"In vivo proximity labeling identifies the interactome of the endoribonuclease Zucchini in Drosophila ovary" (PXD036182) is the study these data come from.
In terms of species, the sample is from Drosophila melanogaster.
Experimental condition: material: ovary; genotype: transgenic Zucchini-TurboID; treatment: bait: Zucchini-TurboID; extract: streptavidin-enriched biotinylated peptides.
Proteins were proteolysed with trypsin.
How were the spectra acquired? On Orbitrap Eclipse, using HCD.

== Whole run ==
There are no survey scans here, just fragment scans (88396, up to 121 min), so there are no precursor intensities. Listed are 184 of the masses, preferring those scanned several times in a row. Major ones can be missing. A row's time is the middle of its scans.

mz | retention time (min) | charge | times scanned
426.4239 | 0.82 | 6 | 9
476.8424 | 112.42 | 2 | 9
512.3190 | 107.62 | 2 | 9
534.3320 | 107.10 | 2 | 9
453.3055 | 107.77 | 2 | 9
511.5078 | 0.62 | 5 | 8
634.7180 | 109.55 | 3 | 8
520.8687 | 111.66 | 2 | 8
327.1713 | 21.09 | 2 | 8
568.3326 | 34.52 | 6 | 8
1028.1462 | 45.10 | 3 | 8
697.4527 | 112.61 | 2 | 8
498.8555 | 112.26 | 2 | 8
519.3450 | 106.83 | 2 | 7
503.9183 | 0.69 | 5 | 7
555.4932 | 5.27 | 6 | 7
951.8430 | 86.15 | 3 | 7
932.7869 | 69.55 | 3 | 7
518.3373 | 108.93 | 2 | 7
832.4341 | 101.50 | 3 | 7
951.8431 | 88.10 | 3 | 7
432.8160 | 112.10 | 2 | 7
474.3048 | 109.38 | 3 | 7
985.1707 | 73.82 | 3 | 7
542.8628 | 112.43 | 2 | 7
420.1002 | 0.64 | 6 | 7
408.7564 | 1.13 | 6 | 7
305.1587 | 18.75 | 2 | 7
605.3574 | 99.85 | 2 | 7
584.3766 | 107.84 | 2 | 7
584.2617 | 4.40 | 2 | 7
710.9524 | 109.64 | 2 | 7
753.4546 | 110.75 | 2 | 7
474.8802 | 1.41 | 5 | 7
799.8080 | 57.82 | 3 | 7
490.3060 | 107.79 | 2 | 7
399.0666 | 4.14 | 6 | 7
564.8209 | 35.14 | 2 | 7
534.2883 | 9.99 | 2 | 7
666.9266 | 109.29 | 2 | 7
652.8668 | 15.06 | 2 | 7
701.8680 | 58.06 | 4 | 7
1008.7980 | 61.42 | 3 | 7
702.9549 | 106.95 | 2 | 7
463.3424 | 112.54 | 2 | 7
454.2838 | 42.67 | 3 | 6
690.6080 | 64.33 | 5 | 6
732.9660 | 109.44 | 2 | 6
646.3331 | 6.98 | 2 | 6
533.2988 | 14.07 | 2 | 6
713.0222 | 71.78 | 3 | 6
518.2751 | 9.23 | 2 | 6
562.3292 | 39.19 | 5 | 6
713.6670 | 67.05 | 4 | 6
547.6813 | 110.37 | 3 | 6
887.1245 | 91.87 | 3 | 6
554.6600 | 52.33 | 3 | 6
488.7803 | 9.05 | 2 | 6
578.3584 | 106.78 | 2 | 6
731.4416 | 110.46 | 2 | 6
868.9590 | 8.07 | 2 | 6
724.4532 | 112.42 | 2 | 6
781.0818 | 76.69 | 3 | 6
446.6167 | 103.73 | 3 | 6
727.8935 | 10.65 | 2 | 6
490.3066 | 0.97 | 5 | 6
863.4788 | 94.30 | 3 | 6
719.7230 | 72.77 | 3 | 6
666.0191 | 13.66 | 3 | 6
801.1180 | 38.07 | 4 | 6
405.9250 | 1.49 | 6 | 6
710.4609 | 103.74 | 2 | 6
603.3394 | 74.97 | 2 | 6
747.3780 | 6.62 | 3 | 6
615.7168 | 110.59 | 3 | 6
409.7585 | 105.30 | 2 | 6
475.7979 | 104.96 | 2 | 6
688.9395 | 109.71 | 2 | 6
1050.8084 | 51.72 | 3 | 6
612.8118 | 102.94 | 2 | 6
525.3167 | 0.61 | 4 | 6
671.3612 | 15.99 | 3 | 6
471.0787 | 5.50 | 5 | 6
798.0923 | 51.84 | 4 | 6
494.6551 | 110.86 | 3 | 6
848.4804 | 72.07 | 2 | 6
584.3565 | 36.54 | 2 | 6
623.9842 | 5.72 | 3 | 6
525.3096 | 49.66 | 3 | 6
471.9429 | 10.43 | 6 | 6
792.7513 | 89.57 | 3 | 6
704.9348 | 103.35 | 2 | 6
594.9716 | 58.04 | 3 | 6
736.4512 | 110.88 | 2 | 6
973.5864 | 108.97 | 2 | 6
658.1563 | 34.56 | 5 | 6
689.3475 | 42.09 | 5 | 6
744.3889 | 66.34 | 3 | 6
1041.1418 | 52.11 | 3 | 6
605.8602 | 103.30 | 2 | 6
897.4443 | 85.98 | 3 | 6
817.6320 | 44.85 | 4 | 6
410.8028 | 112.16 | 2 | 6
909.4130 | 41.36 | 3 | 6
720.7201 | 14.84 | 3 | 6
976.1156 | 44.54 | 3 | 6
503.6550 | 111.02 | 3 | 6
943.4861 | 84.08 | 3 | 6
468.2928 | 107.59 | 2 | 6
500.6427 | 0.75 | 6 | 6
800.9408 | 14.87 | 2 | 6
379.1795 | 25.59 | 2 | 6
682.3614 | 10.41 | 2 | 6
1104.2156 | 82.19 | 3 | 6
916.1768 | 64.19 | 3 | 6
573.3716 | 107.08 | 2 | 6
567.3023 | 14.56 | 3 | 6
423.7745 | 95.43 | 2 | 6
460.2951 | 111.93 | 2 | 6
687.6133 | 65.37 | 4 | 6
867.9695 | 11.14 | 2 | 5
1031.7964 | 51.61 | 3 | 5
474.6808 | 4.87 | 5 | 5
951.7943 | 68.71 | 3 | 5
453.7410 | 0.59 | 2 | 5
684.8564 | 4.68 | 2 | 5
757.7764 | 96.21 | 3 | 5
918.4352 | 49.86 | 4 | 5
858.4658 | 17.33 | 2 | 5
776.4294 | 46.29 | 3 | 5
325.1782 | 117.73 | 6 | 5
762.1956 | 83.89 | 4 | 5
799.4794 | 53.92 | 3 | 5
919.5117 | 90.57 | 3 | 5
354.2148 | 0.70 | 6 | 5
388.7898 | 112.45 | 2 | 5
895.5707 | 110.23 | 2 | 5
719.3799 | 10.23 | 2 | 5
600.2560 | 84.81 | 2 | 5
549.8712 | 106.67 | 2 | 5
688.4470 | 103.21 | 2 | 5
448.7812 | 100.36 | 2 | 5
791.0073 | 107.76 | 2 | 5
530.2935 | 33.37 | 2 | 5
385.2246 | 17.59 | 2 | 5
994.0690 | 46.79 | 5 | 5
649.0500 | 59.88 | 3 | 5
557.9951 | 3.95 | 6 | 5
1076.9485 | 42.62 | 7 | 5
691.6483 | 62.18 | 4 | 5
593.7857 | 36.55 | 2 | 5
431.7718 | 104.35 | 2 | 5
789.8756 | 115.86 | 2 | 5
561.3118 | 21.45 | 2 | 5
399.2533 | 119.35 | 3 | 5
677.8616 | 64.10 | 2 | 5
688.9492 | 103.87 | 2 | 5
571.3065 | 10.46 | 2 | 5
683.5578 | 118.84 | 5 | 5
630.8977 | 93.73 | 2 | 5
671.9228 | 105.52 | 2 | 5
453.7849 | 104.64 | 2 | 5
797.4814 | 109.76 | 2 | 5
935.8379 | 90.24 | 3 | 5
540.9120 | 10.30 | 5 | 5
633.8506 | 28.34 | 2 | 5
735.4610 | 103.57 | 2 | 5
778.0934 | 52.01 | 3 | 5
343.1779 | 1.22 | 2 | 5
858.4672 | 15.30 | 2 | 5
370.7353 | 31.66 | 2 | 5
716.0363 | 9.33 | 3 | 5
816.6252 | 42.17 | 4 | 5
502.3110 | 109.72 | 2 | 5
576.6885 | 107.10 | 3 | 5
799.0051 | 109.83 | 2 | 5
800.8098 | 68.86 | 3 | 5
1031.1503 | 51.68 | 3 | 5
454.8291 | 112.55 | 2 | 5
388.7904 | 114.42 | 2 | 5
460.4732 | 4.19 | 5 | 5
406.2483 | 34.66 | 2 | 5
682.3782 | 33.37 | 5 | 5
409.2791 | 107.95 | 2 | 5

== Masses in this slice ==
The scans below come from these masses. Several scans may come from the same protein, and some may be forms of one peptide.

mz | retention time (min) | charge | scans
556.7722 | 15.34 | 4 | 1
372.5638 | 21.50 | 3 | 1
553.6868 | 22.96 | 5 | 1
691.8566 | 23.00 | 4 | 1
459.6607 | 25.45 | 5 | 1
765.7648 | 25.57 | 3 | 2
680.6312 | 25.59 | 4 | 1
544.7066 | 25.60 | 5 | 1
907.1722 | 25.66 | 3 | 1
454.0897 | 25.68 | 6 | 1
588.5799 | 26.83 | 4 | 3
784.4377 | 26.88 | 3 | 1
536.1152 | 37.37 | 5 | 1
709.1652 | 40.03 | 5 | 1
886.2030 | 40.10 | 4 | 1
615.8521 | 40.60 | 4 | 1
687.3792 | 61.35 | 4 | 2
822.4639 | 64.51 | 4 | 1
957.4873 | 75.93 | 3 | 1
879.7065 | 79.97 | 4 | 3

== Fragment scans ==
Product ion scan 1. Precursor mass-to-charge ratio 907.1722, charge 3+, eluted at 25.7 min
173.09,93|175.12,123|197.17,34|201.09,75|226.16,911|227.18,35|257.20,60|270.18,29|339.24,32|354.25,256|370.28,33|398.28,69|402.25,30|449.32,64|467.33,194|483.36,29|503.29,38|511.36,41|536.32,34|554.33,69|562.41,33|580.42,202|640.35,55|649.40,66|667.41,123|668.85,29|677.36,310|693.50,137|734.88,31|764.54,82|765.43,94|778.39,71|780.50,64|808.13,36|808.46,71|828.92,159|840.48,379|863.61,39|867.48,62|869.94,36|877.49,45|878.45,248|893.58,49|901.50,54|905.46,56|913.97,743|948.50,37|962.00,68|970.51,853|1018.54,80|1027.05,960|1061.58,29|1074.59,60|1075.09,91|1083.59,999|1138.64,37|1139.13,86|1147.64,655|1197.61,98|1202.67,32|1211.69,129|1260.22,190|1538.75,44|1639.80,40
Call: AEPKKLLIAVTSDRGLC[Carbamidomethyl]GAVHTGVAR
Assignment confidence: confident, 99%
Protein: ATP synthase subunit gamma, mitochondrial (ATPsyngamma, O01666)
Peak labels: 175.12 is y1; 402.25 is y4; 503.29 is y5; 640.35 is y6; 867.48 is y9; 1197.61 is y12; 677.36 is y13(2+); 734.88 is y14(2+); 778.39 is y15(2+); 828.92 is y16(2+); 878.45 is y17(2+); 913.97 is y18(2+); 970.51 is y19(2+); 1027.05 is y20(2+); 1083.59 is y21(2+); 1147.64 is y22(2+); 1211.69 is y23(2+); 808.13 is y23(3+); 1260.22 is y24(2+); 840.48 is y24(3+); 201.09 is b2; 554.33 is b5; 667.41 is b6; 780.50 is b7; 893.58 is b8; 668.85 is y13-NH3(2+); 1538.75 is y15-NH3; 1639.80 is y16-NH3; 869.94 is y17-NH3(2+); 905.46 is y18-NH3(2+); 962.00 is y19-NH3(2+); 1018.54 is y20-NH3(2+); 1074.59 is y21-H2O(2+); 1075.09 is y21-NH3(2+); 1138.64 is y22-H2O(2+); 1139.13 is y22-NH3(2+); 536.32 is b5-H2O; 649.40 is b6-H2O; 173.09 is a2; 901.50 is precursor-NH3(3+); 226.16 is internal-PK; 227.18 is internal-LL; 257.20 is internal-KK; 354.25 is internal-PKK; 370.28 is internal-KKL; 467.33 is internal-PKKL; 483.36 is internal-KKLL; 580.42 is internal-PKKLL; 693.50 is internal-PKKLLI; 808.46 is y23(3+)+i

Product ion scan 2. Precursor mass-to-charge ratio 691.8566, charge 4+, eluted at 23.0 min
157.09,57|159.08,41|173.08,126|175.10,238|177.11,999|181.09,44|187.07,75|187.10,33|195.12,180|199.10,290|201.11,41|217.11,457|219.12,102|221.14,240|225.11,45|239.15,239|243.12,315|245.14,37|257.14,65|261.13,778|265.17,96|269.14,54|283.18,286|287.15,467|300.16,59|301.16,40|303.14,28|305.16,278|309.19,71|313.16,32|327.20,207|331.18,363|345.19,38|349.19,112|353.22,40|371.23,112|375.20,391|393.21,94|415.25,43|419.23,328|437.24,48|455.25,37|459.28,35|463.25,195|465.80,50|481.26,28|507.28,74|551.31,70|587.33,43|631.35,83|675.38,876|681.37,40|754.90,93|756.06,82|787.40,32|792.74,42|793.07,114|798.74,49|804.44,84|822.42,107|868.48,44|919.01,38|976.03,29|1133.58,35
Call: GELAQDEANTKVFC[Carbamidomethyl]VGDKSRAILSR
Assignment confidence: fairly confident, 90%
Protein: ATP synthase subunit gamma, mitochondrial (ATPsyngamma, O01666)
Peak labels: 465.80 is y8(2+); 681.37 is y12(2+); 754.90 is y13(2+); 804.44 is y14(2+); 868.48 is y15(2+); 919.01 is y16(2+); 976.03 is y17(2+); 1133.58 is y20(2+); 756.06 is y20(3+); 798.74 is y21(3+); 822.42 is y22(3+); 187.07 is b2; 300.16 is b3; 159.08 is a2

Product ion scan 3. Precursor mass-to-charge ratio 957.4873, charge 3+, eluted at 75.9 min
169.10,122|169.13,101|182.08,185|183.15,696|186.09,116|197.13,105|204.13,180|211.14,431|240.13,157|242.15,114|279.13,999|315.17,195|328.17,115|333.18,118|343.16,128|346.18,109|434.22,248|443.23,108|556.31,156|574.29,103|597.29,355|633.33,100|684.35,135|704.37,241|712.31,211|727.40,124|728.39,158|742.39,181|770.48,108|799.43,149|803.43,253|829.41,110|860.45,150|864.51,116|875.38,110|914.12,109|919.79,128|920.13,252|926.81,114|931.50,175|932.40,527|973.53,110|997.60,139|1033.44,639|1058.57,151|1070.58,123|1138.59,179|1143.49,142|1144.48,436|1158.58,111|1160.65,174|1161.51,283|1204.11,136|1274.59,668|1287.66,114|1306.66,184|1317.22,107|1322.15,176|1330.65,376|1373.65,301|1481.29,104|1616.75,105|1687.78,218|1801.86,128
Call: LPPTFLDASKIANEVLQTGYDYTEGK
Assignment confidence: confident, 99%
Protein: ATP synthase subunit gamma, mitochondrial (ATPsyngamma, O01666)
Peak labels: 204.13 is y2; 333.18 is y3; 434.22 is y4; 597.29 is y5; 712.31 is y6; 875.38 is y7; 932.40 is y8; 1033.44 is y9; 1161.51 is y10; 1274.59 is y11; 1373.65 is y12; 1616.75 is y14; 1687.78 is y15; 1330.65 is y24(2+); 919.79 is y25(3+); 211.14 is b2; 556.31 is b5; 1070.58 is b10; 315.17 is y3-H2O; 1143.49 is y10-H2O; 1144.48 is y10-NH3; 1322.15 is y24-NH3(2+); 183.15 is a2; 186.09 is internal-AN; 242.15 is internal-LQ; 328.17 is internal-PTF-H2O; 343.16 is internal-NEV; 346.18 is internal-PTF; 443.23 is internal-PPTF; 574.29 is internal-PTFLD; 920.13 is y25(3+)+i

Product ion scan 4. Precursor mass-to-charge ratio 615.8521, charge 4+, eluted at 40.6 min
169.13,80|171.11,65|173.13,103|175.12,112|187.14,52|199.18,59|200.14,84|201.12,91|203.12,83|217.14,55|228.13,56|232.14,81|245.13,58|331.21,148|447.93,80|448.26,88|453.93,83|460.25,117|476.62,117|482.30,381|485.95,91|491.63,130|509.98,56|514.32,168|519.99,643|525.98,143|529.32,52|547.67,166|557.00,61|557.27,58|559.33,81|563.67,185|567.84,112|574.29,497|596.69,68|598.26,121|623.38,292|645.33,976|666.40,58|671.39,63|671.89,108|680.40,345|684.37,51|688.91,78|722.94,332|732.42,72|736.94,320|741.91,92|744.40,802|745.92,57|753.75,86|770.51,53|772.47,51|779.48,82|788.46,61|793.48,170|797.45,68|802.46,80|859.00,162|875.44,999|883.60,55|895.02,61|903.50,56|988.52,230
Call: SRAILSRLYGKNILMVANEVGR
Assignment confidence: confident, 99%
Protein: ATP synthase subunit gamma, mitochondrial (ATPsyngamma, O01666)
Peak labels: 175.12 is y1; 232.14 is y2; 331.21 is y3; 460.25 is y4; 574.29 is y5; 645.33 is y6; 744.40 is y7; 875.44 is y8; 988.52 is y9; 559.33 is b10(2+); 623.38 is b11(2+); 680.40 is b12(2+); 453.93 is b12(3+); 736.94 is b13(2+); 491.63 is b13(3+); 793.48 is b14(2+); 529.32 is b14(3+); 859.00 is b15(2+); 557.27 is y5-NH3; 671.39 is b12-H2O(2+); 671.89 is b12-NH3(2+); 171.11 is internal-VA; 173.13 is internal-LS-CO; 200.14 is internal-NI-CO; 201.12 is internal-LS; 217.14 is internal-LM-CO; 228.13 is internal-NI; 245.13 is internal-LM

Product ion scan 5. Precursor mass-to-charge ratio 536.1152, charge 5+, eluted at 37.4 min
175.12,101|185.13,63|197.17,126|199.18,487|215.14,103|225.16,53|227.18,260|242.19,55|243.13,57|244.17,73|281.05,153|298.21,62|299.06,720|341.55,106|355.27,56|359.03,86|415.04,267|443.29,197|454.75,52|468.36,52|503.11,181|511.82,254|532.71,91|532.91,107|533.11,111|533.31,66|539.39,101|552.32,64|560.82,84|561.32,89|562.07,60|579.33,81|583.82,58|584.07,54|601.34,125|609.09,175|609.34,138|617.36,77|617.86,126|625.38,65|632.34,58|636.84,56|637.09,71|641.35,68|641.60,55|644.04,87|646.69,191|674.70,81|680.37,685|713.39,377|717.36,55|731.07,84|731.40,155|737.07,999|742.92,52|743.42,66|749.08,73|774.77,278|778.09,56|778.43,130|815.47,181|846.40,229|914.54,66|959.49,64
Call: KLLIAVTSDRGLC[Carbamidomethyl]GAVHTGVARLIR
Assignment confidence: confident, 99%
Protein: ATP synthase subunit gamma, mitochondrial (ATPsyngamma, O01666)
Peak labels: 175.12 is y1; 443.29 is y8(2+); 511.82 is y9(2+); 341.55 is y9(3+); 625.38 is y12(2+); 579.33 is y16(3+); 646.69 is y18(3+); 680.37 is y19(3+); 713.39 is y20(3+); 737.07 is y21(3+); 774.77 is y22(3+); 242.19 is b2; 355.27 is b3; 468.36 is b4; 539.39 is b5; 742.92 is b14(2+); 778.43 is b15(2+); 552.32 is b16(3+); 225.16 is b2-NH3; 532.71 is precursor-NH3(5+); 185.13 is internal-IA; 199.18 is internal-LL-CO; 227.18 is internal-LL; 298.21 is internal-LIA; 532.91 is precursor-NH3(5+)+i; 533.11 is precursor-NH3(5+)+2i; 533.31 is precursor-NH3(5+)+3i; 743.42 is b14(2+)+i

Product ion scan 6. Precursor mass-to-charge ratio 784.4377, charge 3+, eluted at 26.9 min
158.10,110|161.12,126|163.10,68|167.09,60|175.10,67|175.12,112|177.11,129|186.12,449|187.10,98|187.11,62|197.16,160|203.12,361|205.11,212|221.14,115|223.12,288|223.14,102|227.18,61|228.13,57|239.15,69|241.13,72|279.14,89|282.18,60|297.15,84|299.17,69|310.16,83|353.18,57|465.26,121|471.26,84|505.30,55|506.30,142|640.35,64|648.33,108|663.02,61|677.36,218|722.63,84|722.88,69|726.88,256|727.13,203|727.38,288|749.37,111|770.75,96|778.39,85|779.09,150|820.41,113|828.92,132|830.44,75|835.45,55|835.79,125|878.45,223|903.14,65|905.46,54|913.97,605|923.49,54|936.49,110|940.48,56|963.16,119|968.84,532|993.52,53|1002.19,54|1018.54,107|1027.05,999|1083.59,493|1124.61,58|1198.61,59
Call: K[Carbamidomethyl]LLIAVTSDRGLC[Carbamidomethyl]GAVHTGVAR
Assignment confidence: doubtful, 35%
Runners-up: something unlisted, leaning, 65%
Protein: ATP synthase subunit gamma, mitochondrial (ATPsyngamma, O01666), if the peptide is right
Peak labels: 175.12 is y1; 640.35 is y6; 677.36 is y13(2+); 778.39 is y15(2+); 828.92 is y16(2+); 878.45 is y17(2+); 913.97 is y18(2+); 1027.05 is y20(2+); 1083.59 is y21(2+); 820.41 is y16-NH3(2+); 905.46 is y18-NH3(2+); 1018.54 is y20-NH3(2+); 282.18 is b2-NH3; 228.13 is internal-GAV

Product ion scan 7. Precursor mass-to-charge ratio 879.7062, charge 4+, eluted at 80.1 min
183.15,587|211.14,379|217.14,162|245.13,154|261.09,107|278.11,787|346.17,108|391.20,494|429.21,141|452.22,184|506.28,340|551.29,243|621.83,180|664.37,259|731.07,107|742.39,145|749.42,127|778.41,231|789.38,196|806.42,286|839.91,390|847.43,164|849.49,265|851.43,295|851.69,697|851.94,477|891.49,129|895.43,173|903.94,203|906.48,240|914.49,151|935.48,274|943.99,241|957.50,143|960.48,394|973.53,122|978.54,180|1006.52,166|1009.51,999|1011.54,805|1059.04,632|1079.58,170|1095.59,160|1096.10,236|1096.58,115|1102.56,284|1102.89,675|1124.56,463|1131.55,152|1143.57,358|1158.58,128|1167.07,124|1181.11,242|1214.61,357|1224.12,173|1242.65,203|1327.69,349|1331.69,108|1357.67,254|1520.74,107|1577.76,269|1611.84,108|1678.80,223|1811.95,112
Against scan 3, this peptide measures about 645.36 Da heavier. Shared peaks include scan 3's b2. Moved by the same mass: scan 3's y2 to 849.49 (y7 here), y3 to 978.54 (y8 here), y4 to 1079.58 (y9 here), y5 to 1242.65 (y10 here), y6 to 1357.67 (y11 here).
Call: LPPTFLDASKIANEVLQTGYDYTEGKIVYNR
Assignment confidence: confident, 99%
Protein: ATP synthase subunit gamma, mitochondrial (ATPsyngamma, O01666)
Peak labels: 452.22 is y3; 551.29 is y4; 664.37 is y5; 849.49 is y7; 978.54 is y8; 1079.58 is y9; 1242.65 is y10; 621.83 is y10(2+); 1357.67 is y11; 1520.74 is y12; 1577.76 is y13; 789.38 is y13(2+); 1678.80 is y14; 839.91 is y14(2+); 903.94 is y15(2+); 960.48 is y16(2+); 1131.55 is y19(2+); 1167.07 is y20(2+); 1102.56 is y29(3+); 851.43 is y30(4+); 211.14 is b2; 895.43 is y15-NH3(2+); 1214.61 is y21-H2O(2+); 183.15 is a2; 346.17 is internal-PTF; 851.69 is y30(4+)+i; 851.94 is y30(4+)+2i; 1102.89 is y29(3+)+i
Probably co-isolated: YNLMVMQFGQVLAHDISQTSSIR, charge 3, m/z 880.11; its peaks: 278.11 is b2; 391.20 is b3; 778.41 is y7; 891.49 is y8; 1006.52 is y9; 1143.57 is y10; 1327.69 is y12; 1611.84 is y15

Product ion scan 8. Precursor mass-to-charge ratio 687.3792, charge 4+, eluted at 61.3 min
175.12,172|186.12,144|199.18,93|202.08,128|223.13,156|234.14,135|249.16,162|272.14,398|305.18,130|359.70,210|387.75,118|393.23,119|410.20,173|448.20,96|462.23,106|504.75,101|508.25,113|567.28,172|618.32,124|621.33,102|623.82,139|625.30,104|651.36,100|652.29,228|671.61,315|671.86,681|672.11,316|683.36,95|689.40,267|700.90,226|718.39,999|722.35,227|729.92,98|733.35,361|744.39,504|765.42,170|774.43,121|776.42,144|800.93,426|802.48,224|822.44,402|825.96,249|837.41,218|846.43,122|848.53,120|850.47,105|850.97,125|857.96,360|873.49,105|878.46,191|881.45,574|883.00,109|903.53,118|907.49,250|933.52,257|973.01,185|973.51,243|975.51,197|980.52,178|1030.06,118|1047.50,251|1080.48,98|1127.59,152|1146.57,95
Call: LYGKNILMVANEVGRLPPTFLDASK
Assignment confidence: confident, 98%
Protein: ATP synthase subunit gamma, mitochondrial (ATPsyngamma, O01666)
Peak labels: 234.14 is y2; 305.18 is y3; 878.46 is y8; 975.51 is y9; 651.36 is y12(2+); 700.90 is y13(2+); 765.42 is y14(2+); 822.44 is y15(2+); 857.96 is y16(2+); 907.49 is y17(2+); 973.01 is y18(2+); 689.40 is b6; 802.48 is b7; 933.52 is b8; 249.16 is a2; 973.51 is y18(2+)+i
Probably co-isolated: RDPRIFTSC[Carbamidomethyl]LQLLVNSIDANNTAK, charge 4, m/z 687.36; its peaks: 272.14 is b2; 618.32 is y6; 733.35 is y7; 846.43 is y8; 1047.50 is y10; 1146.57 is y11

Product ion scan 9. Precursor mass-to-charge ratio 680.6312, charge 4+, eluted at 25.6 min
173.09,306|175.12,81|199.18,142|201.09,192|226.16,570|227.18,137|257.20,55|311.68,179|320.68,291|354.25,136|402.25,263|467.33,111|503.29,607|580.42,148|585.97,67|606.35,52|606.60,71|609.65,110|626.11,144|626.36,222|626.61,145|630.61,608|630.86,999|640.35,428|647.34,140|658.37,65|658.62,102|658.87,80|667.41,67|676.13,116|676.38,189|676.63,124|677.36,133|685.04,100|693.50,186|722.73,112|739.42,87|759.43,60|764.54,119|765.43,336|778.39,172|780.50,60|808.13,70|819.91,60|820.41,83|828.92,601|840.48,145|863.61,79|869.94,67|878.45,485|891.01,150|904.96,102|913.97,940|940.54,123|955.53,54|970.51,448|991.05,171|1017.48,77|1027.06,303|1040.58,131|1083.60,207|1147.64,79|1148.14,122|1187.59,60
The same neutral mass as scan 1, in a different charge state and at about the same time. The peaks in common include that scan's y17(2+), y18(2+), y19(2+), y20(2+), y21(2+), y22(2+), y23(3+) and y24(3+).
Call: AEPKKLLIAVTSDRGLC[Carbamidomethyl]GAVHTGVAR
Assignment confidence: confident, 99%
Protein: ATP synthase subunit gamma, mitochondrial (ATPsyngamma, O01666)
Peak labels: 175.12 is y1; 402.25 is y4; 503.29 is y5; 640.35 is y6; 320.68 is y6(2+); 739.42 is y7; 677.36 is y13(2+); 778.39 is y15(2+); 828.92 is y16(2+); 878.45 is y17(2+); 585.97 is y17(3+); 913.97 is y18(2+); 609.65 is y18(3+); 970.51 is y19(2+); 647.34 is y19(3+); 1027.06 is y20(2+); 685.04 is y20(3+); 1083.60 is y21(2+); 722.73 is y21(3+); 1147.64 is y22(2+); 765.43 is y22(3+); 808.13 is y23(3+); 606.35 is y23(4+); 840.48 is y24(3+); 630.61 is y24(4+); 201.09 is b2; 667.41 is b6; 780.50 is b7; 955.53 is b18(2+); 991.05 is b19(2+); 1040.58 is b20(2+); 311.68 is y6-H2O(2+); 819.91 is y16-H2O(2+); 820.41 is y16-NH3(2+); 869.94 is y17-NH3(2+); 904.96 is y18-H2O(2+); 173.09 is a2; 676.13 is precursor-H2O(4+); 676.38 is precursor-NH3(4+); 199.18 is internal-LL-CO; 226.16 is internal-PK; 227.18 is internal-LL; 257.20 is internal-KK; 354.25 is internal-PKK; 467.33 is internal-PKKL; 580.42 is internal-PKKLL; 693.50 is internal-PKKLLI; 606.60 is y23(4+)+i; 630.86 is y24(4+)+i; 676.63 is precursor-NH3(4+)+i; 1148.14 is y22(2+)+i

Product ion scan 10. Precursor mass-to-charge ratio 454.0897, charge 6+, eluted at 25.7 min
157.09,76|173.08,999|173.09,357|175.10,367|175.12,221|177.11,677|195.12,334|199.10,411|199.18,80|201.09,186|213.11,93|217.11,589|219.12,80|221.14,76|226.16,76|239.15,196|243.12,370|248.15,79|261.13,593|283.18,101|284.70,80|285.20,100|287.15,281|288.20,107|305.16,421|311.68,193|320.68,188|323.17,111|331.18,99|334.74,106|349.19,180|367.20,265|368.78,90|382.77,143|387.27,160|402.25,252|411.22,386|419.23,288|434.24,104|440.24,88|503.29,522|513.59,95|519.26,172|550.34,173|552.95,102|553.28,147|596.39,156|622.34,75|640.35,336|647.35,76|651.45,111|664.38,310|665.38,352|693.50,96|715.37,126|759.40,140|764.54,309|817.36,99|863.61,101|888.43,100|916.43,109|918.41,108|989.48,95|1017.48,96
Same neutral mass as scan 1, in a different charge state and at about the same time. Recurring here: that scan's b2, y1, y4, y5 and y6.
Call: AEPKKLLIAVTSDRGLC[Carbamidomethyl]GAVHTGVAR
Assignment confidence: fairly confident, 90%
Protein: ATP synthase subunit gamma, mitochondrial (ATPsyngamma, O01666)
Peak labels: 175.12 is y1; 402.25 is y4; 503.29 is y5; 640.35 is y6; 320.68 is y6(2+); 434.24 is y9(2+); 519.26 is y15(3+); 552.95 is y16(3+); 201.09 is b2; 622.34 is y6-H2O; 311.68 is y6-H2O(2+); 173.09 is a2; 693.50 is internal-PKKLLI; 553.28 is y16(3+)+i
Probably co-isolated: KRPTLVNYVLR, charge 3, m/z 453.61; its peaks: 285.20 is b2; 288.20 is y2; 387.27 is y3; 550.34 is y4; 596.39 is b5; 664.38 is y5

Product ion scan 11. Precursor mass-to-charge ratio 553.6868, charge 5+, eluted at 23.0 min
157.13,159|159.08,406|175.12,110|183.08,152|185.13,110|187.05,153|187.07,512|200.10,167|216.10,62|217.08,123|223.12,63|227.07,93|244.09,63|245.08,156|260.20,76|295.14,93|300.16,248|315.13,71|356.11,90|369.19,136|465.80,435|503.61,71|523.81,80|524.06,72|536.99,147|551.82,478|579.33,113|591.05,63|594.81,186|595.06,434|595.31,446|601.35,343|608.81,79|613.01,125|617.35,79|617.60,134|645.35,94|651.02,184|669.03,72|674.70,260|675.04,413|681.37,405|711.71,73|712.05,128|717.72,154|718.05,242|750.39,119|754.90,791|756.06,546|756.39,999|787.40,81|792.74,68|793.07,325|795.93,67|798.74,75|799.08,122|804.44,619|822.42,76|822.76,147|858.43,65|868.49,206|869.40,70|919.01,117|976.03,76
Same neutral mass as scan 2, in a different charge state and at about the same time. Recurring here: that scan's y13(2+), y14(2+), y15(2+), y16(2+), y17(2+), y20(3+), y21(3+) and y22(3+).
Call: GELAQDEANTKVFC[Carbamidomethyl]VGDKSRAILSR
Assignment confidence: confident, 99%
Protein: ATP synthase subunit gamma, mitochondrial (ATPsyngamma, O01666)
Peak labels: 175.12 is y1; 465.80 is y8(2+); 551.82 is y10(2+); 601.35 is y11(2+); 681.37 is y12(2+); 754.90 is y13(2+); 503.61 is y13(3+); 804.44 is y14(2+); 868.49 is y15(2+); 579.33 is y15(3+); 919.01 is y16(2+); 613.01 is y16(3+); 976.03 is y17(2+); 651.02 is y17(3+); 674.70 is y18(3+); 717.72 is y19(3+); 756.06 is y20(3+); 798.74 is y21(3+); 822.42 is y22(3+); 187.07 is b2; 300.16 is b3; 795.93 is y14-NH3(2+); 159.08 is a2; 157.13 is internal-LA-CO; 185.13 is internal-LA; 200.10 is internal-AQ; 216.10 is internal-NT; 217.08 is internal-DE-CO; 227.07 is internal-DE-H2O; 244.09 is internal-QD; 245.08 is internal-DE; 315.13 is internal-AQD; 675.04 is y18(3+)+i; 718.05 is y19(3+)+i; 756.39 is y20(3+)+i; 799.08 is y21(3+)+i; 822.76 is y22(3+)+i

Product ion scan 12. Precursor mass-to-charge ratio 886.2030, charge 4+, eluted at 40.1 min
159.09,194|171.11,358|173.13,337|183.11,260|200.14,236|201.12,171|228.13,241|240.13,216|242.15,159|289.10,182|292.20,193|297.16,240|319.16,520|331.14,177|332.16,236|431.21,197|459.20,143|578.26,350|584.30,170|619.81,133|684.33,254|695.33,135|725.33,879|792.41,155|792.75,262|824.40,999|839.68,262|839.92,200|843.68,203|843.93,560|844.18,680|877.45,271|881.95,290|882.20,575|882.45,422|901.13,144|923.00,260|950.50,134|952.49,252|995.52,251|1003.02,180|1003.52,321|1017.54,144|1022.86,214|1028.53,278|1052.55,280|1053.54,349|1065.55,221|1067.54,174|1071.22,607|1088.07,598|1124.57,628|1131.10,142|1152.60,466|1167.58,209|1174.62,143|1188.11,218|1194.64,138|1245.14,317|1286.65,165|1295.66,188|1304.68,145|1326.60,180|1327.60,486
Call: GLC[Carbamidomethyl]GAVHTGVARLIRGELAQDEANTKVFC[Carbamidomethyl]VGDK
Assignment confidence: fairly confident, 90%
Protein: ATP synthase subunit gamma, mitochondrial (ATPsyngamma, O01666)
Peak labels: 319.16 is y3; 578.26 is y5; 725.33 is y6; 824.40 is y7; 952.49 is y8; 1053.54 is y9; 1167.58 is y10; 584.30 is y10(2+); 619.81 is y11(2+); 684.33 is y12(2+); 995.52 is y27(3+); 1028.53 is y28(3+); 1071.22 is y30(3+); 1124.57 is y31(3+); 843.68 is y31(4+); 171.11 is b2; 331.14 is b3; 459.20 is b5; 695.33 is b7; 1088.07 is b21(2+); 1152.60 is b22(2+); 1188.11 is b23(2+); 792.41 is b23(3+); 1245.14 is b24(2+); 1295.66 is b25(2+); 1286.65 is b25-H2O(2+); 431.21 is a5; 881.95 is precursor-NH3(4+); 228.13 is internal-GAV; 289.10 is internal-C[Carbamidomethyl]GA; 792.75 is b23(3+)+i; 843.93 is y31(4+)+i; 844.18 is y31(4+)+2i; 882.20 is precursor-NH3(4+)+i; 882.45 is precursor-NH3(4+)+2i

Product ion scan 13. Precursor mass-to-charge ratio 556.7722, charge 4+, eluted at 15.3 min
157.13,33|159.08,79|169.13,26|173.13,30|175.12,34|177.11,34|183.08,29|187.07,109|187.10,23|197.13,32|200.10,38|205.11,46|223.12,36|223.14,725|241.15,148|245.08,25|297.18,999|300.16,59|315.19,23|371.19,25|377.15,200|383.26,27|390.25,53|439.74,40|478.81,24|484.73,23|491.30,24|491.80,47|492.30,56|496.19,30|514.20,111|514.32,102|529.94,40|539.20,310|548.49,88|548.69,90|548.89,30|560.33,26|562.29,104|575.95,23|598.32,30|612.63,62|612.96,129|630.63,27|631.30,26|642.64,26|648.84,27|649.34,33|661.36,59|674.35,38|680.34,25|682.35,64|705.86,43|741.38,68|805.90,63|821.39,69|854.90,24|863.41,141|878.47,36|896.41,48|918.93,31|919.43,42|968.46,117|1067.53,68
Against scan 2, this peptide measures about 540.34 Da lighter. Shared peaks include scan 2's b2 and b3. Moved by the same mass, divided by the ion's charge: that scan's y13(2+) to 484.73 (y8(2+) here), y15(2+) to 598.32 (y10(2+) here), y16(2+) to 648.84 (y11(2+) here), y17(2+) to 705.86 (y12(2+) here), y20(2+) to 863.41 (y15(2+) here).
Call: GELAQDEANTKVFC[Carbamidomethyl]VGDKSR
Assignment confidence: confident, 99%
Protein: ATP synthase subunit gamma, mitochondrial (ATPsyngamma, O01666)
Peak labels: 175.12 is y1; 390.25 is y3; 562.29 is y5; 661.36 is y6; 821.39 is y7; 968.46 is y8; 484.73 is y8(2+); 1067.53 is y9; 598.32 is y10(2+); 648.84 is y11(2+); 705.86 is y12(2+); 741.38 is y13(2+); 805.90 is y14(2+); 863.41 is y15(2+); 575.95 is y15(3+); 187.07 is b2; 300.16 is b3; 371.19 is b4; 854.90 is y15-NH3(2+); 918.93 is y16-NH3(2+); 159.08 is a2; 649.34 is y11(2+)+i; 919.43 is y16-NH3(2+)+i

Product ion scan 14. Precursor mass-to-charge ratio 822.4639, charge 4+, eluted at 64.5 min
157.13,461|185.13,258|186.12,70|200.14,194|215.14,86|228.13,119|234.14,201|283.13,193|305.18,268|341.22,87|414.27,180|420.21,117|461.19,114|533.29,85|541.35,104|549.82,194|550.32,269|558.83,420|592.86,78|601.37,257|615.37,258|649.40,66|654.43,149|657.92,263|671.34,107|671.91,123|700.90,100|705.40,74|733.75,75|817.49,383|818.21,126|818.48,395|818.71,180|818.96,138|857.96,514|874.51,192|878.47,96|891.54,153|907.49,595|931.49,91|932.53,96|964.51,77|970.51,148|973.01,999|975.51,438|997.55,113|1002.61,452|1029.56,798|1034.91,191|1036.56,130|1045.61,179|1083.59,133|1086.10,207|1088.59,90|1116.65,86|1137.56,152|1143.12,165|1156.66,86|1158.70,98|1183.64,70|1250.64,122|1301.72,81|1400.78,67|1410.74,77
Compared with scan 8, this peptide measures about 540.34 Da heavier. Shared peaks include scan 8's y2, y3, y8, y9, y13(2+), y16(2+), y17(2+) and y18(2+).
Call: AILSRLYGKNILMVANEVGRLPPTFLDASK
Assignment confidence: confident, 99%
Protein: ATP synthase subunit gamma, mitochondrial (ATPsyngamma, O01666)
Peak labels: 234.14 is y2; 305.18 is y3; 420.21 is y4; 533.29 is y5; 878.47 is y8; 975.51 is y9; 1088.59 is y10; 1301.72 is y12; 1400.78 is y13; 700.90 is y13(2+); 857.96 is y16(2+); 907.49 is y17(2+); 973.01 is y18(2+); 1029.56 is y19(2+); 1086.10 is y20(2+); 1143.12 is y21(2+); 1034.91 is y28(3+); 185.13 is b2; 541.35 is b5; 654.43 is b6; 817.49 is b7; 874.51 is b8; 1002.61 is b9; 1116.65 is b10; 558.83 is b10(2+); 615.37 is b11(2+); 671.91 is b12(2+); 733.75 is b20(3+); 1156.66 is b21(2+); 549.82 is b10-H2O(2+); 550.32 is b10-NH3(2+); 157.13 is a2; 818.21 is precursor-NH3(4+); 186.12 is internal-GK; 200.14 is internal-NI-CO; 228.13 is internal-NI; 341.22 is internal-NIL; 671.34 is internal-PPTFLD

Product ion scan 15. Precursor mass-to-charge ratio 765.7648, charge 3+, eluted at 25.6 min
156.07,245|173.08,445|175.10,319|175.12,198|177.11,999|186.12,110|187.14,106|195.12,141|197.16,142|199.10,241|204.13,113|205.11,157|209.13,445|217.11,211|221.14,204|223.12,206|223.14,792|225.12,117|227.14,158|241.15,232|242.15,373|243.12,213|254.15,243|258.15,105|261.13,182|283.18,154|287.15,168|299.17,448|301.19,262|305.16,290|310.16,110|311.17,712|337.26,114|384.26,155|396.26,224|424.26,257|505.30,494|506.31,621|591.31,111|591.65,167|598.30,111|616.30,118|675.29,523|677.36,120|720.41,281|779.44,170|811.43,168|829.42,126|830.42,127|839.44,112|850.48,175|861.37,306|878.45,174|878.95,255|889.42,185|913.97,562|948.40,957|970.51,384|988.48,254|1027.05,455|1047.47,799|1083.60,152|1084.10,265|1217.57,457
Call: KLLIAVTSDRGLC[Carbamidomethyl]GAVHTGVAR selected as M+1
Assignment confidence: fairly confident, 90%
Protein: ATP synthase subunit gamma, mitochondrial (ATPsyngamma, O01666)
Peak labels: 175.12 is y1; 677.36 is y13(2+); 878.45 is y17(2+); 913.97 is y18(2+); 970.51 is y19(2+); 1027.05 is y20(2+); 1083.60 is y21(2+); 337.26 is b3-H2O; 878.95 is y17(2+)+i; 1084.10 is y21(2+)+i

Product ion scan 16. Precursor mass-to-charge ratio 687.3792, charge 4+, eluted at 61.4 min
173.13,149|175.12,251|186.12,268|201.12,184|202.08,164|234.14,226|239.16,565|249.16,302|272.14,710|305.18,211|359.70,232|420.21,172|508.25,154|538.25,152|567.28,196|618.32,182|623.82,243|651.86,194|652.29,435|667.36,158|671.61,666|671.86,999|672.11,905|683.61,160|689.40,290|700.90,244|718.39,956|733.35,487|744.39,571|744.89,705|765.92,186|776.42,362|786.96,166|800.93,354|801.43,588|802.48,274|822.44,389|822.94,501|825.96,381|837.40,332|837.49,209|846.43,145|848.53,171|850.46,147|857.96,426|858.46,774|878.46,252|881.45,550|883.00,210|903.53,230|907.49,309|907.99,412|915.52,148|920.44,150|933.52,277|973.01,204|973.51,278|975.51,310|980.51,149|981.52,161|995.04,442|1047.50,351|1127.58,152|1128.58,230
Same precursor as scan 8 and at about the same time. The peaks in common include that scan's y3, y8, y9, y13(2+), y15(2+), y16(2+), y17(2+) and y18(2+).
Call: LYGKNILMVANEVGRLPPTFLDASK
Assignment confidence: fairly confident, 90%
Protein: ATP synthase subunit gamma, mitochondrial (ATPsyngamma, O01666)
Peak labels: 234.14 is y2; 305.18 is y3; 420.21 is y4; 878.46 is y8; 975.51 is y9; 700.90 is y13(2+); 822.44 is y15(2+); 857.96 is y16(2+); 907.49 is y17(2+); 973.01 is y18(2+); 689.40 is b6; 802.48 is b7; 933.52 is b8; 249.16 is a2; 822.94 is y15(2+)+i; 858.46 is y16(2+)+i; 907.99 is y17(2+)+i
Probably co-isolated: RDPRIFTSC[Carbamidomethyl]LQLLVNSIDANNTAK, charge 4, m/z 687.36; its peaks: 272.14 is b2; 618.32 is y6; 733.35 is y7; 846.43 is y8; 973.51 is b8; 1047.50 is y10

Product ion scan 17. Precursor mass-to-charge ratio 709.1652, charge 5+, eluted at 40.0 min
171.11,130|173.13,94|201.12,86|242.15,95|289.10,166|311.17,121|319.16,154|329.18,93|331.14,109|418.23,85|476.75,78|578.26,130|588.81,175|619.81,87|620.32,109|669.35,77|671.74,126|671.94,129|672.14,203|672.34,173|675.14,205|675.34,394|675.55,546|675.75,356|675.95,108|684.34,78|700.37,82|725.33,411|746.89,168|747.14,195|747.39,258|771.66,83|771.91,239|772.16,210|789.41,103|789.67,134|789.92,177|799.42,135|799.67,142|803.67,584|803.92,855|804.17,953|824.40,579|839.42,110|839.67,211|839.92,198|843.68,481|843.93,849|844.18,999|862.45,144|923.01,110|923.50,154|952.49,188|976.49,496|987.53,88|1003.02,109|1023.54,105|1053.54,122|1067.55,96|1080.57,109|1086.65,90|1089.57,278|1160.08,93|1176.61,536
The same neutral mass as scan 12, at another charge and at about the same time. Shared peaks include that scan's y3, y5, y6, y7, y8, y9, y11(2+) and y12(2+).
Call: GLC[Carbamidomethyl]GAVHTGVARLIRGELAQDEANTKVFC[Carbamidomethyl]VGDK
Assignment confidence: fairly confident, 90%
Protein: ATP synthase subunit gamma, mitochondrial (ATPsyngamma, O01666)
Peak labels: 319.16 is y3; 418.23 is y4; 578.26 is y5; 725.33 is y6; 824.40 is y7; 952.49 is y8; 476.75 is y8(2+); 1053.54 is y9; 619.81 is y11(2+); 684.34 is y12(2+); 675.14 is y31(5+); 171.11 is b2; 331.14 is b3; 620.32 is y11(2+)+i; 675.34 is y31(5+)+i; 675.55 is y31(5+)+2i; 675.75 is y31(5+)+3i

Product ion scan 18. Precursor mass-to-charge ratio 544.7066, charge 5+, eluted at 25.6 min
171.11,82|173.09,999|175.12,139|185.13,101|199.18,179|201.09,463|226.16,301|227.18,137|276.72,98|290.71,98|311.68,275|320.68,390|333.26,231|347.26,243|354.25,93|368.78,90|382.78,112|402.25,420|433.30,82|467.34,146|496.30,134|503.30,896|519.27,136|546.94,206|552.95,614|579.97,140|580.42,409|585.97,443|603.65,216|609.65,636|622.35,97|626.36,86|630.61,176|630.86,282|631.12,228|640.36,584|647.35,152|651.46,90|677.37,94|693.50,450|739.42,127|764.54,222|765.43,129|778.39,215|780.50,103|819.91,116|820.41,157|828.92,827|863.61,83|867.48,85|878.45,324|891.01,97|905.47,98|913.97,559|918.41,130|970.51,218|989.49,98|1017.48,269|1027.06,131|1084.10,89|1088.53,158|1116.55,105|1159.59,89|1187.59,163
The same neutral mass as scan 9, in a different charge state and at about the same time. The peaks in common include scan 9's y17(2+), y17(3+), y18(2+), y18(3+), y19(2+), y19(3+), y20(2+) and y22(3+).
Call: AEPKKLLIAVTSDRGLC[Carbamidomethyl]GAVHTGVAR
Assignment confidence: confident, 99%
Protein: ATP synthase subunit gamma, mitochondrial (ATPsyngamma, O01666)
Peak labels: 175.12 is y1; 402.25 is y4; 503.30 is y5; 640.36 is y6; 320.68 is y6(2+); 739.42 is y7; 867.48 is y9; 677.37 is y13(2+); 778.39 is y15(2+); 519.27 is y15(3+); 828.92 is y16(2+); 552.95 is y16(3+); 878.45 is y17(2+); 585.97 is y17(3+); 913.97 is y18(2+); 609.65 is y18(3+); 970.51 is y19(2+); 647.35 is y19(3+); 1027.06 is y20(2+); 765.43 is y22(3+); 201.09 is b2; 780.50 is b7; 622.35 is y6-H2O; 311.68 is y6-H2O(2+); 819.91 is y16-H2O(2+); 820.41 is y16-NH3(2+); 905.47 is y18-NH3(2+); 173.09 is a2; 171.11 is internal-AV; 185.13 is internal-IA; 199.18 is internal-LL-CO; 226.16 is internal-PK; 227.18 is internal-LL; 354.25 is internal-PKK; 467.34 is internal-PKKL; 580.42 is internal-PKKLL; 693.50 is internal-PKKLLI

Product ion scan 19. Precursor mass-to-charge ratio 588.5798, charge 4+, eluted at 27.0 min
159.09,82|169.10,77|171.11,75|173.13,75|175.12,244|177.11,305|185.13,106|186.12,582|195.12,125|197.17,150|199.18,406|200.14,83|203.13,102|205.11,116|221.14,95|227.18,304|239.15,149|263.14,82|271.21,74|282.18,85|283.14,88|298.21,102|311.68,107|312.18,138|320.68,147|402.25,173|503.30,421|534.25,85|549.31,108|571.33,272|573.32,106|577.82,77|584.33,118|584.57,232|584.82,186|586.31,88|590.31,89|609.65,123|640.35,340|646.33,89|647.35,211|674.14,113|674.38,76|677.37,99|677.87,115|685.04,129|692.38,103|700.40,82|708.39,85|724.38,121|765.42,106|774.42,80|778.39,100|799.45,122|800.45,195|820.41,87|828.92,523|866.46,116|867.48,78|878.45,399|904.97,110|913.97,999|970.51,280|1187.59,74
Against scan 10, this peptide measures about 368.20 Da lighter. Recurring here: scan 10's y1, y4, y5, y6 and y6(2+).
Call: K[Carbamidomethyl]LLIAVTSDRGLC[Carbamidomethyl]GAVHTGVAR
Assignment confidence: tentative, 60%
Runners-up: [Carbamidomethyl]-KLLIAVTSDRGLC[Carbamidomethyl]GAVHTGVAR, doubtful, 30%
Same sequence; the site is what is uncertain.
Protein: ATP synthase subunit gamma, mitochondrial (ATPsyngamma, O01666)
Peak labels for the leading candidate: 175.12 is y1; 402.25 is y4; 503.30 is y5; 640.35 is y6; 320.68 is y6(2+); 867.48 is y9; 677.37 is y13(2+); 778.39 is y15(2+); 828.92 is y16(2+); 878.45 is y17(2+); 913.97 is y18(2+); 609.65 is y18(3+); 970.51 is y19(2+); 647.35 is y19(3+); 685.04 is y20(3+); 311.68 is y6-H2O(2+); 590.31 is y12-H2O(2+); 904.97 is y18-H2O(2+); 282.18 is b2-NH3; 271.21 is a2; 584.33 is precursor-NH3(4+); 171.11 is internal-AV; 185.13 is internal-IA; 199.18 is internal-LL-CO; 227.18 is internal-LL; 298.21 is internal-LIA; 677.87 is y13(2+)+i

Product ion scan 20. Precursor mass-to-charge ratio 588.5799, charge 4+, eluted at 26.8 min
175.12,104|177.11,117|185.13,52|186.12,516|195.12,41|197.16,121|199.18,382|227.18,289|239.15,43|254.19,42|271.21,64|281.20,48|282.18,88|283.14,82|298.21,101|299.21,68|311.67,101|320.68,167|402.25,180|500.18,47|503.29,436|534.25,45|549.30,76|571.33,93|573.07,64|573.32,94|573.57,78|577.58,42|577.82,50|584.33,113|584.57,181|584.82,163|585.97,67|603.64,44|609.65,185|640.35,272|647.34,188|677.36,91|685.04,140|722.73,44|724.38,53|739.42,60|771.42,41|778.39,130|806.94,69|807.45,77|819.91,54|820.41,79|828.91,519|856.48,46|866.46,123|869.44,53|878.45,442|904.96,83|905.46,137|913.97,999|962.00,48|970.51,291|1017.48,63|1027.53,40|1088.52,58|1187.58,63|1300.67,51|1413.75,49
Relative to scan 10, this peptide measures about 368.20 Da lighter. Recurring here: that scan's y1, y4, y5, y6 and y6(2+).
Call: K[Carbamidomethyl]LLIAVTSDRGLC[Carbamidomethyl]GAVHTGVAR
Assignment confidence: leaning, 65%
Runners-up: [Carbamidomethyl]-KLLIAVTSDRGLC[Carbamidomethyl]GAVHTGVAR, doubtful, 25%
Same sequence; the site is what is uncertain.
Protein: ATP synthase subunit gamma, mitochondrial (ATPsyngamma, O01666)
Peak labels for the leading candidate: 175.12 is y1; 402.25 is y4; 503.29 is y5; 640.35 is y6; 320.68 is y6(2+); 739.42 is y7; 677.36 is y13(2+); 778.39 is y15(2+); 828.91 is y16(2+); 878.45 is y17(2+); 585.97 is y17(3+); 913.97 is y18(2+); 609.65 is y18(3+); 970.51 is y19(2+); 647.34 is y19(3+); 685.04 is y20(3+); 722.73 is y21(3+); 299.21 is b2; 771.42 is b14(2+); 806.94 is b15(2+); 856.48 is b16(2+); 311.67 is y6-H2O(2+); 819.91 is y16-H2O(2+); 820.41 is y16-NH3(2+); 869.44 is y17-H2O(2+); 904.96 is y18-H2O(2+); 905.46 is y18-NH3(2+); 962.00 is y19-NH3(2+); 281.20 is b2-H2O; 282.18 is b2-NH3; 254.19 is b4-H2O(2+); 271.21 is a2; 584.33 is precursor-NH3(4+); 185.13 is internal-IA; 199.18 is internal-LL-CO; 227.18 is internal-LL; 298.21 is internal-LIA; 584.57 is precursor-NH3(4+)+i; 584.82 is precursor-NH3(4+)+2i; 807.45 is b15(2+)+i

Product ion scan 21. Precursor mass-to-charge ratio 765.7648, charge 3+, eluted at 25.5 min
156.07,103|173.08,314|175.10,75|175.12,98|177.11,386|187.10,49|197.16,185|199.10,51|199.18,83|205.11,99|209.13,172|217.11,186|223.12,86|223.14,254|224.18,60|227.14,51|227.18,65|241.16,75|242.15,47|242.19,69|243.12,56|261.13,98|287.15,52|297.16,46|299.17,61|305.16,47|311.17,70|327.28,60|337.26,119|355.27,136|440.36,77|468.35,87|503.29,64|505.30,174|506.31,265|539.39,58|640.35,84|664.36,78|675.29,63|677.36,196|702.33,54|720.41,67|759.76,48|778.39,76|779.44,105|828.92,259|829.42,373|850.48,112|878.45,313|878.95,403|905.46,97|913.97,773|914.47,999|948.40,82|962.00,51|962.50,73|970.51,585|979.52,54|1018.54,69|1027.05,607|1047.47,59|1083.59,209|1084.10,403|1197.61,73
Call: KLLIAVTSDRGLC[Carbamidomethyl]GAVHTGVAR selected as M+1
Assignment confidence: confident, 99%
Protein: ATP synthase subunit gamma, mitochondrial (ATPsyngamma, O01666)
Peak labels: 175.12 is y1; 503.29 is y5; 640.35 is y6; 1197.61 is y12; 677.36 is y13(2+); 778.39 is y15(2+); 828.92 is y16(2+); 878.45 is y17(2+); 913.97 is y18(2+); 970.51 is y19(2+); 1027.05 is y20(2+); 1083.59 is y21(2+); 242.19 is b2; 355.27 is b3; 468.35 is b4; 539.39 is b5; 905.46 is y18-NH3(2+); 962.00 is y19-NH3(2+); 1018.54 is y20-NH3(2+); 224.18 is b2-H2O; 337.26 is b3-H2O; 327.28 is a3; 440.36 is a4; 759.76 is precursor-NH3(3+); 199.18 is internal-LL-CO; 227.18 is internal-LL; 829.42 is y16(2+)+i; 878.95 is y17(2+)+i; 914.47 is y18(2+)+i; 962.50 is y19-NH3(2+)+i; 1084.10 is y21(2+)+i

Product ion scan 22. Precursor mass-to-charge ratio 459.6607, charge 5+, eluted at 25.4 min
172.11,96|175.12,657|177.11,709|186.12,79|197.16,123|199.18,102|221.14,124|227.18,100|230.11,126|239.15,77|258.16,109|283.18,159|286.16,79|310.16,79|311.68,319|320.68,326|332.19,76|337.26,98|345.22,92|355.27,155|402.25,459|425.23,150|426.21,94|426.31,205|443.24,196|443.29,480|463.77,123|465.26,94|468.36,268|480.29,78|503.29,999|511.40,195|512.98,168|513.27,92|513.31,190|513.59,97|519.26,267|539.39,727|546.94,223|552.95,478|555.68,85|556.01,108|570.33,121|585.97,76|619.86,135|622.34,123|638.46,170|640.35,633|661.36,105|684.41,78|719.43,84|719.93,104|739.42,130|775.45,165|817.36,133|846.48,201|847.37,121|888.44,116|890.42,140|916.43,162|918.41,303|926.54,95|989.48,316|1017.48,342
Compared with scan 5, this peptide measures about 382.27 Da lighter. The peaks in common include scan 5's b3, b4, b5 and y1. Moved by the same mass, divided by the ion's charge: scan 5's y9(2+) to 320.68 (y6(2+) here), y18(3+) to 519.26 (y15(3+) here), y19(3+) to 552.95 (y16(3+) here), y20(3+) to 585.97 (y17(3+) here).
Call: KLLIAVTSDRGLC[Carbamidomethyl]GAVHTGVAR
Assignment confidence: confident, 99%
Protein: ATP synthase subunit gamma, mitochondrial (ATPsyngamma, O01666)
Peak labels: 175.12 is y1; 345.22 is y3; 402.25 is y4; 503.29 is y5; 640.35 is y6; 320.68 is y6(2+); 739.42 is y7; 519.26 is y15(3+); 552.95 is y16(3+); 585.97 is y17(3+); 355.27 is b3; 468.36 is b4; 539.39 is b5; 638.46 is b6; 622.34 is y6-H2O; 311.68 is y6-H2O(2+); 337.26 is b3-H2O; 511.40 is a5; 199.18 is internal-LL-CO; 227.18 is internal-LL

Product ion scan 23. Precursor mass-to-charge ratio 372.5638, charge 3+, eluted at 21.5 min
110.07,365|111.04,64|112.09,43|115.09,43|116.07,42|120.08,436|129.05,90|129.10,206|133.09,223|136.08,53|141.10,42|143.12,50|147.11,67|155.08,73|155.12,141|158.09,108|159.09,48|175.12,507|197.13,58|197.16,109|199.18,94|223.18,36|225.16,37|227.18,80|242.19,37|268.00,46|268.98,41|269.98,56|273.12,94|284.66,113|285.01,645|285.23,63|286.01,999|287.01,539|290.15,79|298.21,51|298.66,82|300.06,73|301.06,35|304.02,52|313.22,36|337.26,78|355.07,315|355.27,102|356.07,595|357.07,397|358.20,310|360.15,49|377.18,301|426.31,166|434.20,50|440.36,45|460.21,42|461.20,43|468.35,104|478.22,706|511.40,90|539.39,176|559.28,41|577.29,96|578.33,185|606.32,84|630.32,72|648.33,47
Against scan 22, this peptide measures about 1178.60 Da lighter. Recurring here: that scan's b3, b4, b5 and y1.
Call: KLLIAVTSDR
Assignment confidence: confident, 99%
Protein: ATP synthase subunit gamma, mitochondrial (ATPsyngamma, O01666)
Peak labels: 175.12 is y1; 290.15 is y2; 377.18 is y3; 478.22 is y4; 577.29 is y5; 648.33 is y6; 242.19 is b2; 355.27 is b3; 468.35 is b4; 539.39 is b5; 158.09 is y1-NH3; 273.12 is y2-NH3; 360.15 is y3-NH3; 460.21 is y4-H2O; 461.20 is y4-NH3; 559.28 is y5-H2O; 630.32 is y6-H2O; 225.16 is b2-NH3; 337.26 is b3-H2O; 440.36 is a4; 511.40 is a5; 298.21 is internal-LIA; 112.09 is imm R-NH3

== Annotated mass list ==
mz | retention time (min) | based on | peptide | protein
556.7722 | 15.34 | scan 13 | GELAQDEANTKVFC[Carbamidomethyl]VGDKSR | ATPsyngamma
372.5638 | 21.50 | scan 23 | KLLIAVTSDR | ATPsyngamma
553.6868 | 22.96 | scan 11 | GELAQDEANTKVFC[Carbamidomethyl]VGDKSRAILSR | ATPsyngamma
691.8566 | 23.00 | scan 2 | GELAQDEANTKVFC[Carbamidomethyl]VGDKSRAILSR | ATPsyngamma
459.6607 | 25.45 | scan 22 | KLLIAVTSDRGLC[Carbamidomethyl]GAVHTGVAR | ATPsyngamma
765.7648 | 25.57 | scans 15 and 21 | KLLIAVTSDRGLC[Carbamidomethyl]GAVHTGVAR selected as M+1 | ATPsyngamma
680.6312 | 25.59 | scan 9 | AEPKKLLIAVTSDRGLC[Carbamidomethyl]GAVHTGVAR | ATPsyngamma
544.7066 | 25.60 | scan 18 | AEPKKLLIAVTSDRGLC[Carbamidomethyl]GAVHTGVAR | ATPsyngamma
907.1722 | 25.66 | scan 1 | AEPKKLLIAVTSDRGLC[Carbamidomethyl]GAVHTGVAR | ATPsyngamma
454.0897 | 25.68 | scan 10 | AEPKKLLIAVTSDRGLC[Carbamidomethyl]GAVHTGVAR | ATPsyngamma
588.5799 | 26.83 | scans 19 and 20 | K[Carbamidomethyl]LLIAVTSDRGLC[Carbamidomethyl]GAVHTGVAR (site uncertain) | ATPsyngamma
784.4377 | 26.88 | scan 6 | K[Carbamidomethyl]LLIAVTSDRGLC[Carbamidomethyl]GAVHTGVAR (only a guess) | ATPsyngamma, if the peptide is right
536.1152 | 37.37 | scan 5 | KLLIAVTSDRGLC[Carbamidomethyl]GAVHTGVARLIR | ATPsyngamma
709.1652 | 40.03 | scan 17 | GLC[Carbamidomethyl]GAVHTGVARLIRGELAQDEANTKVFC[Carbamidomethyl]VGDK | ATPsyngamma
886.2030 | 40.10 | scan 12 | GLC[Carbamidomethyl]GAVHTGVARLIRGELAQDEANTKVFC[Carbamidomethyl]VGDK | ATPsyngamma
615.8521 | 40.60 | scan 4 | SRAILSRLYGKNILMVANEVGR | ATPsyngamma
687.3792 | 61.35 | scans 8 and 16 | LYGKNILMVANEVGRLPPTFLDASK | ATPsyngamma
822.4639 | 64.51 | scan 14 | AILSRLYGKNILMVANEVGRLPPTFLDASK | ATPsyngamma
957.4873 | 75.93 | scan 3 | LPPTFLDASKIANEVLQTGYDYTEGK | ATPsyngamma
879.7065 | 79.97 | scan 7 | LPPTFLDASKIANEVLQTGYDYTEGKIVYNR | ATPsyngamma

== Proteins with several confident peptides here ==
- Scans 1, 2, 3, 4, 5, 7, 8, 9, 10, 11, 12, 13, 14, 15, 16, 17, 18, 19, 20, 21, 22 and 23: 12 peptides of ATP synthase subunit gamma, mitochondrial (ATPsyngamma, O01666). These scans cover residues 89-188 of its 297 residues. Scan 6 may belong here too.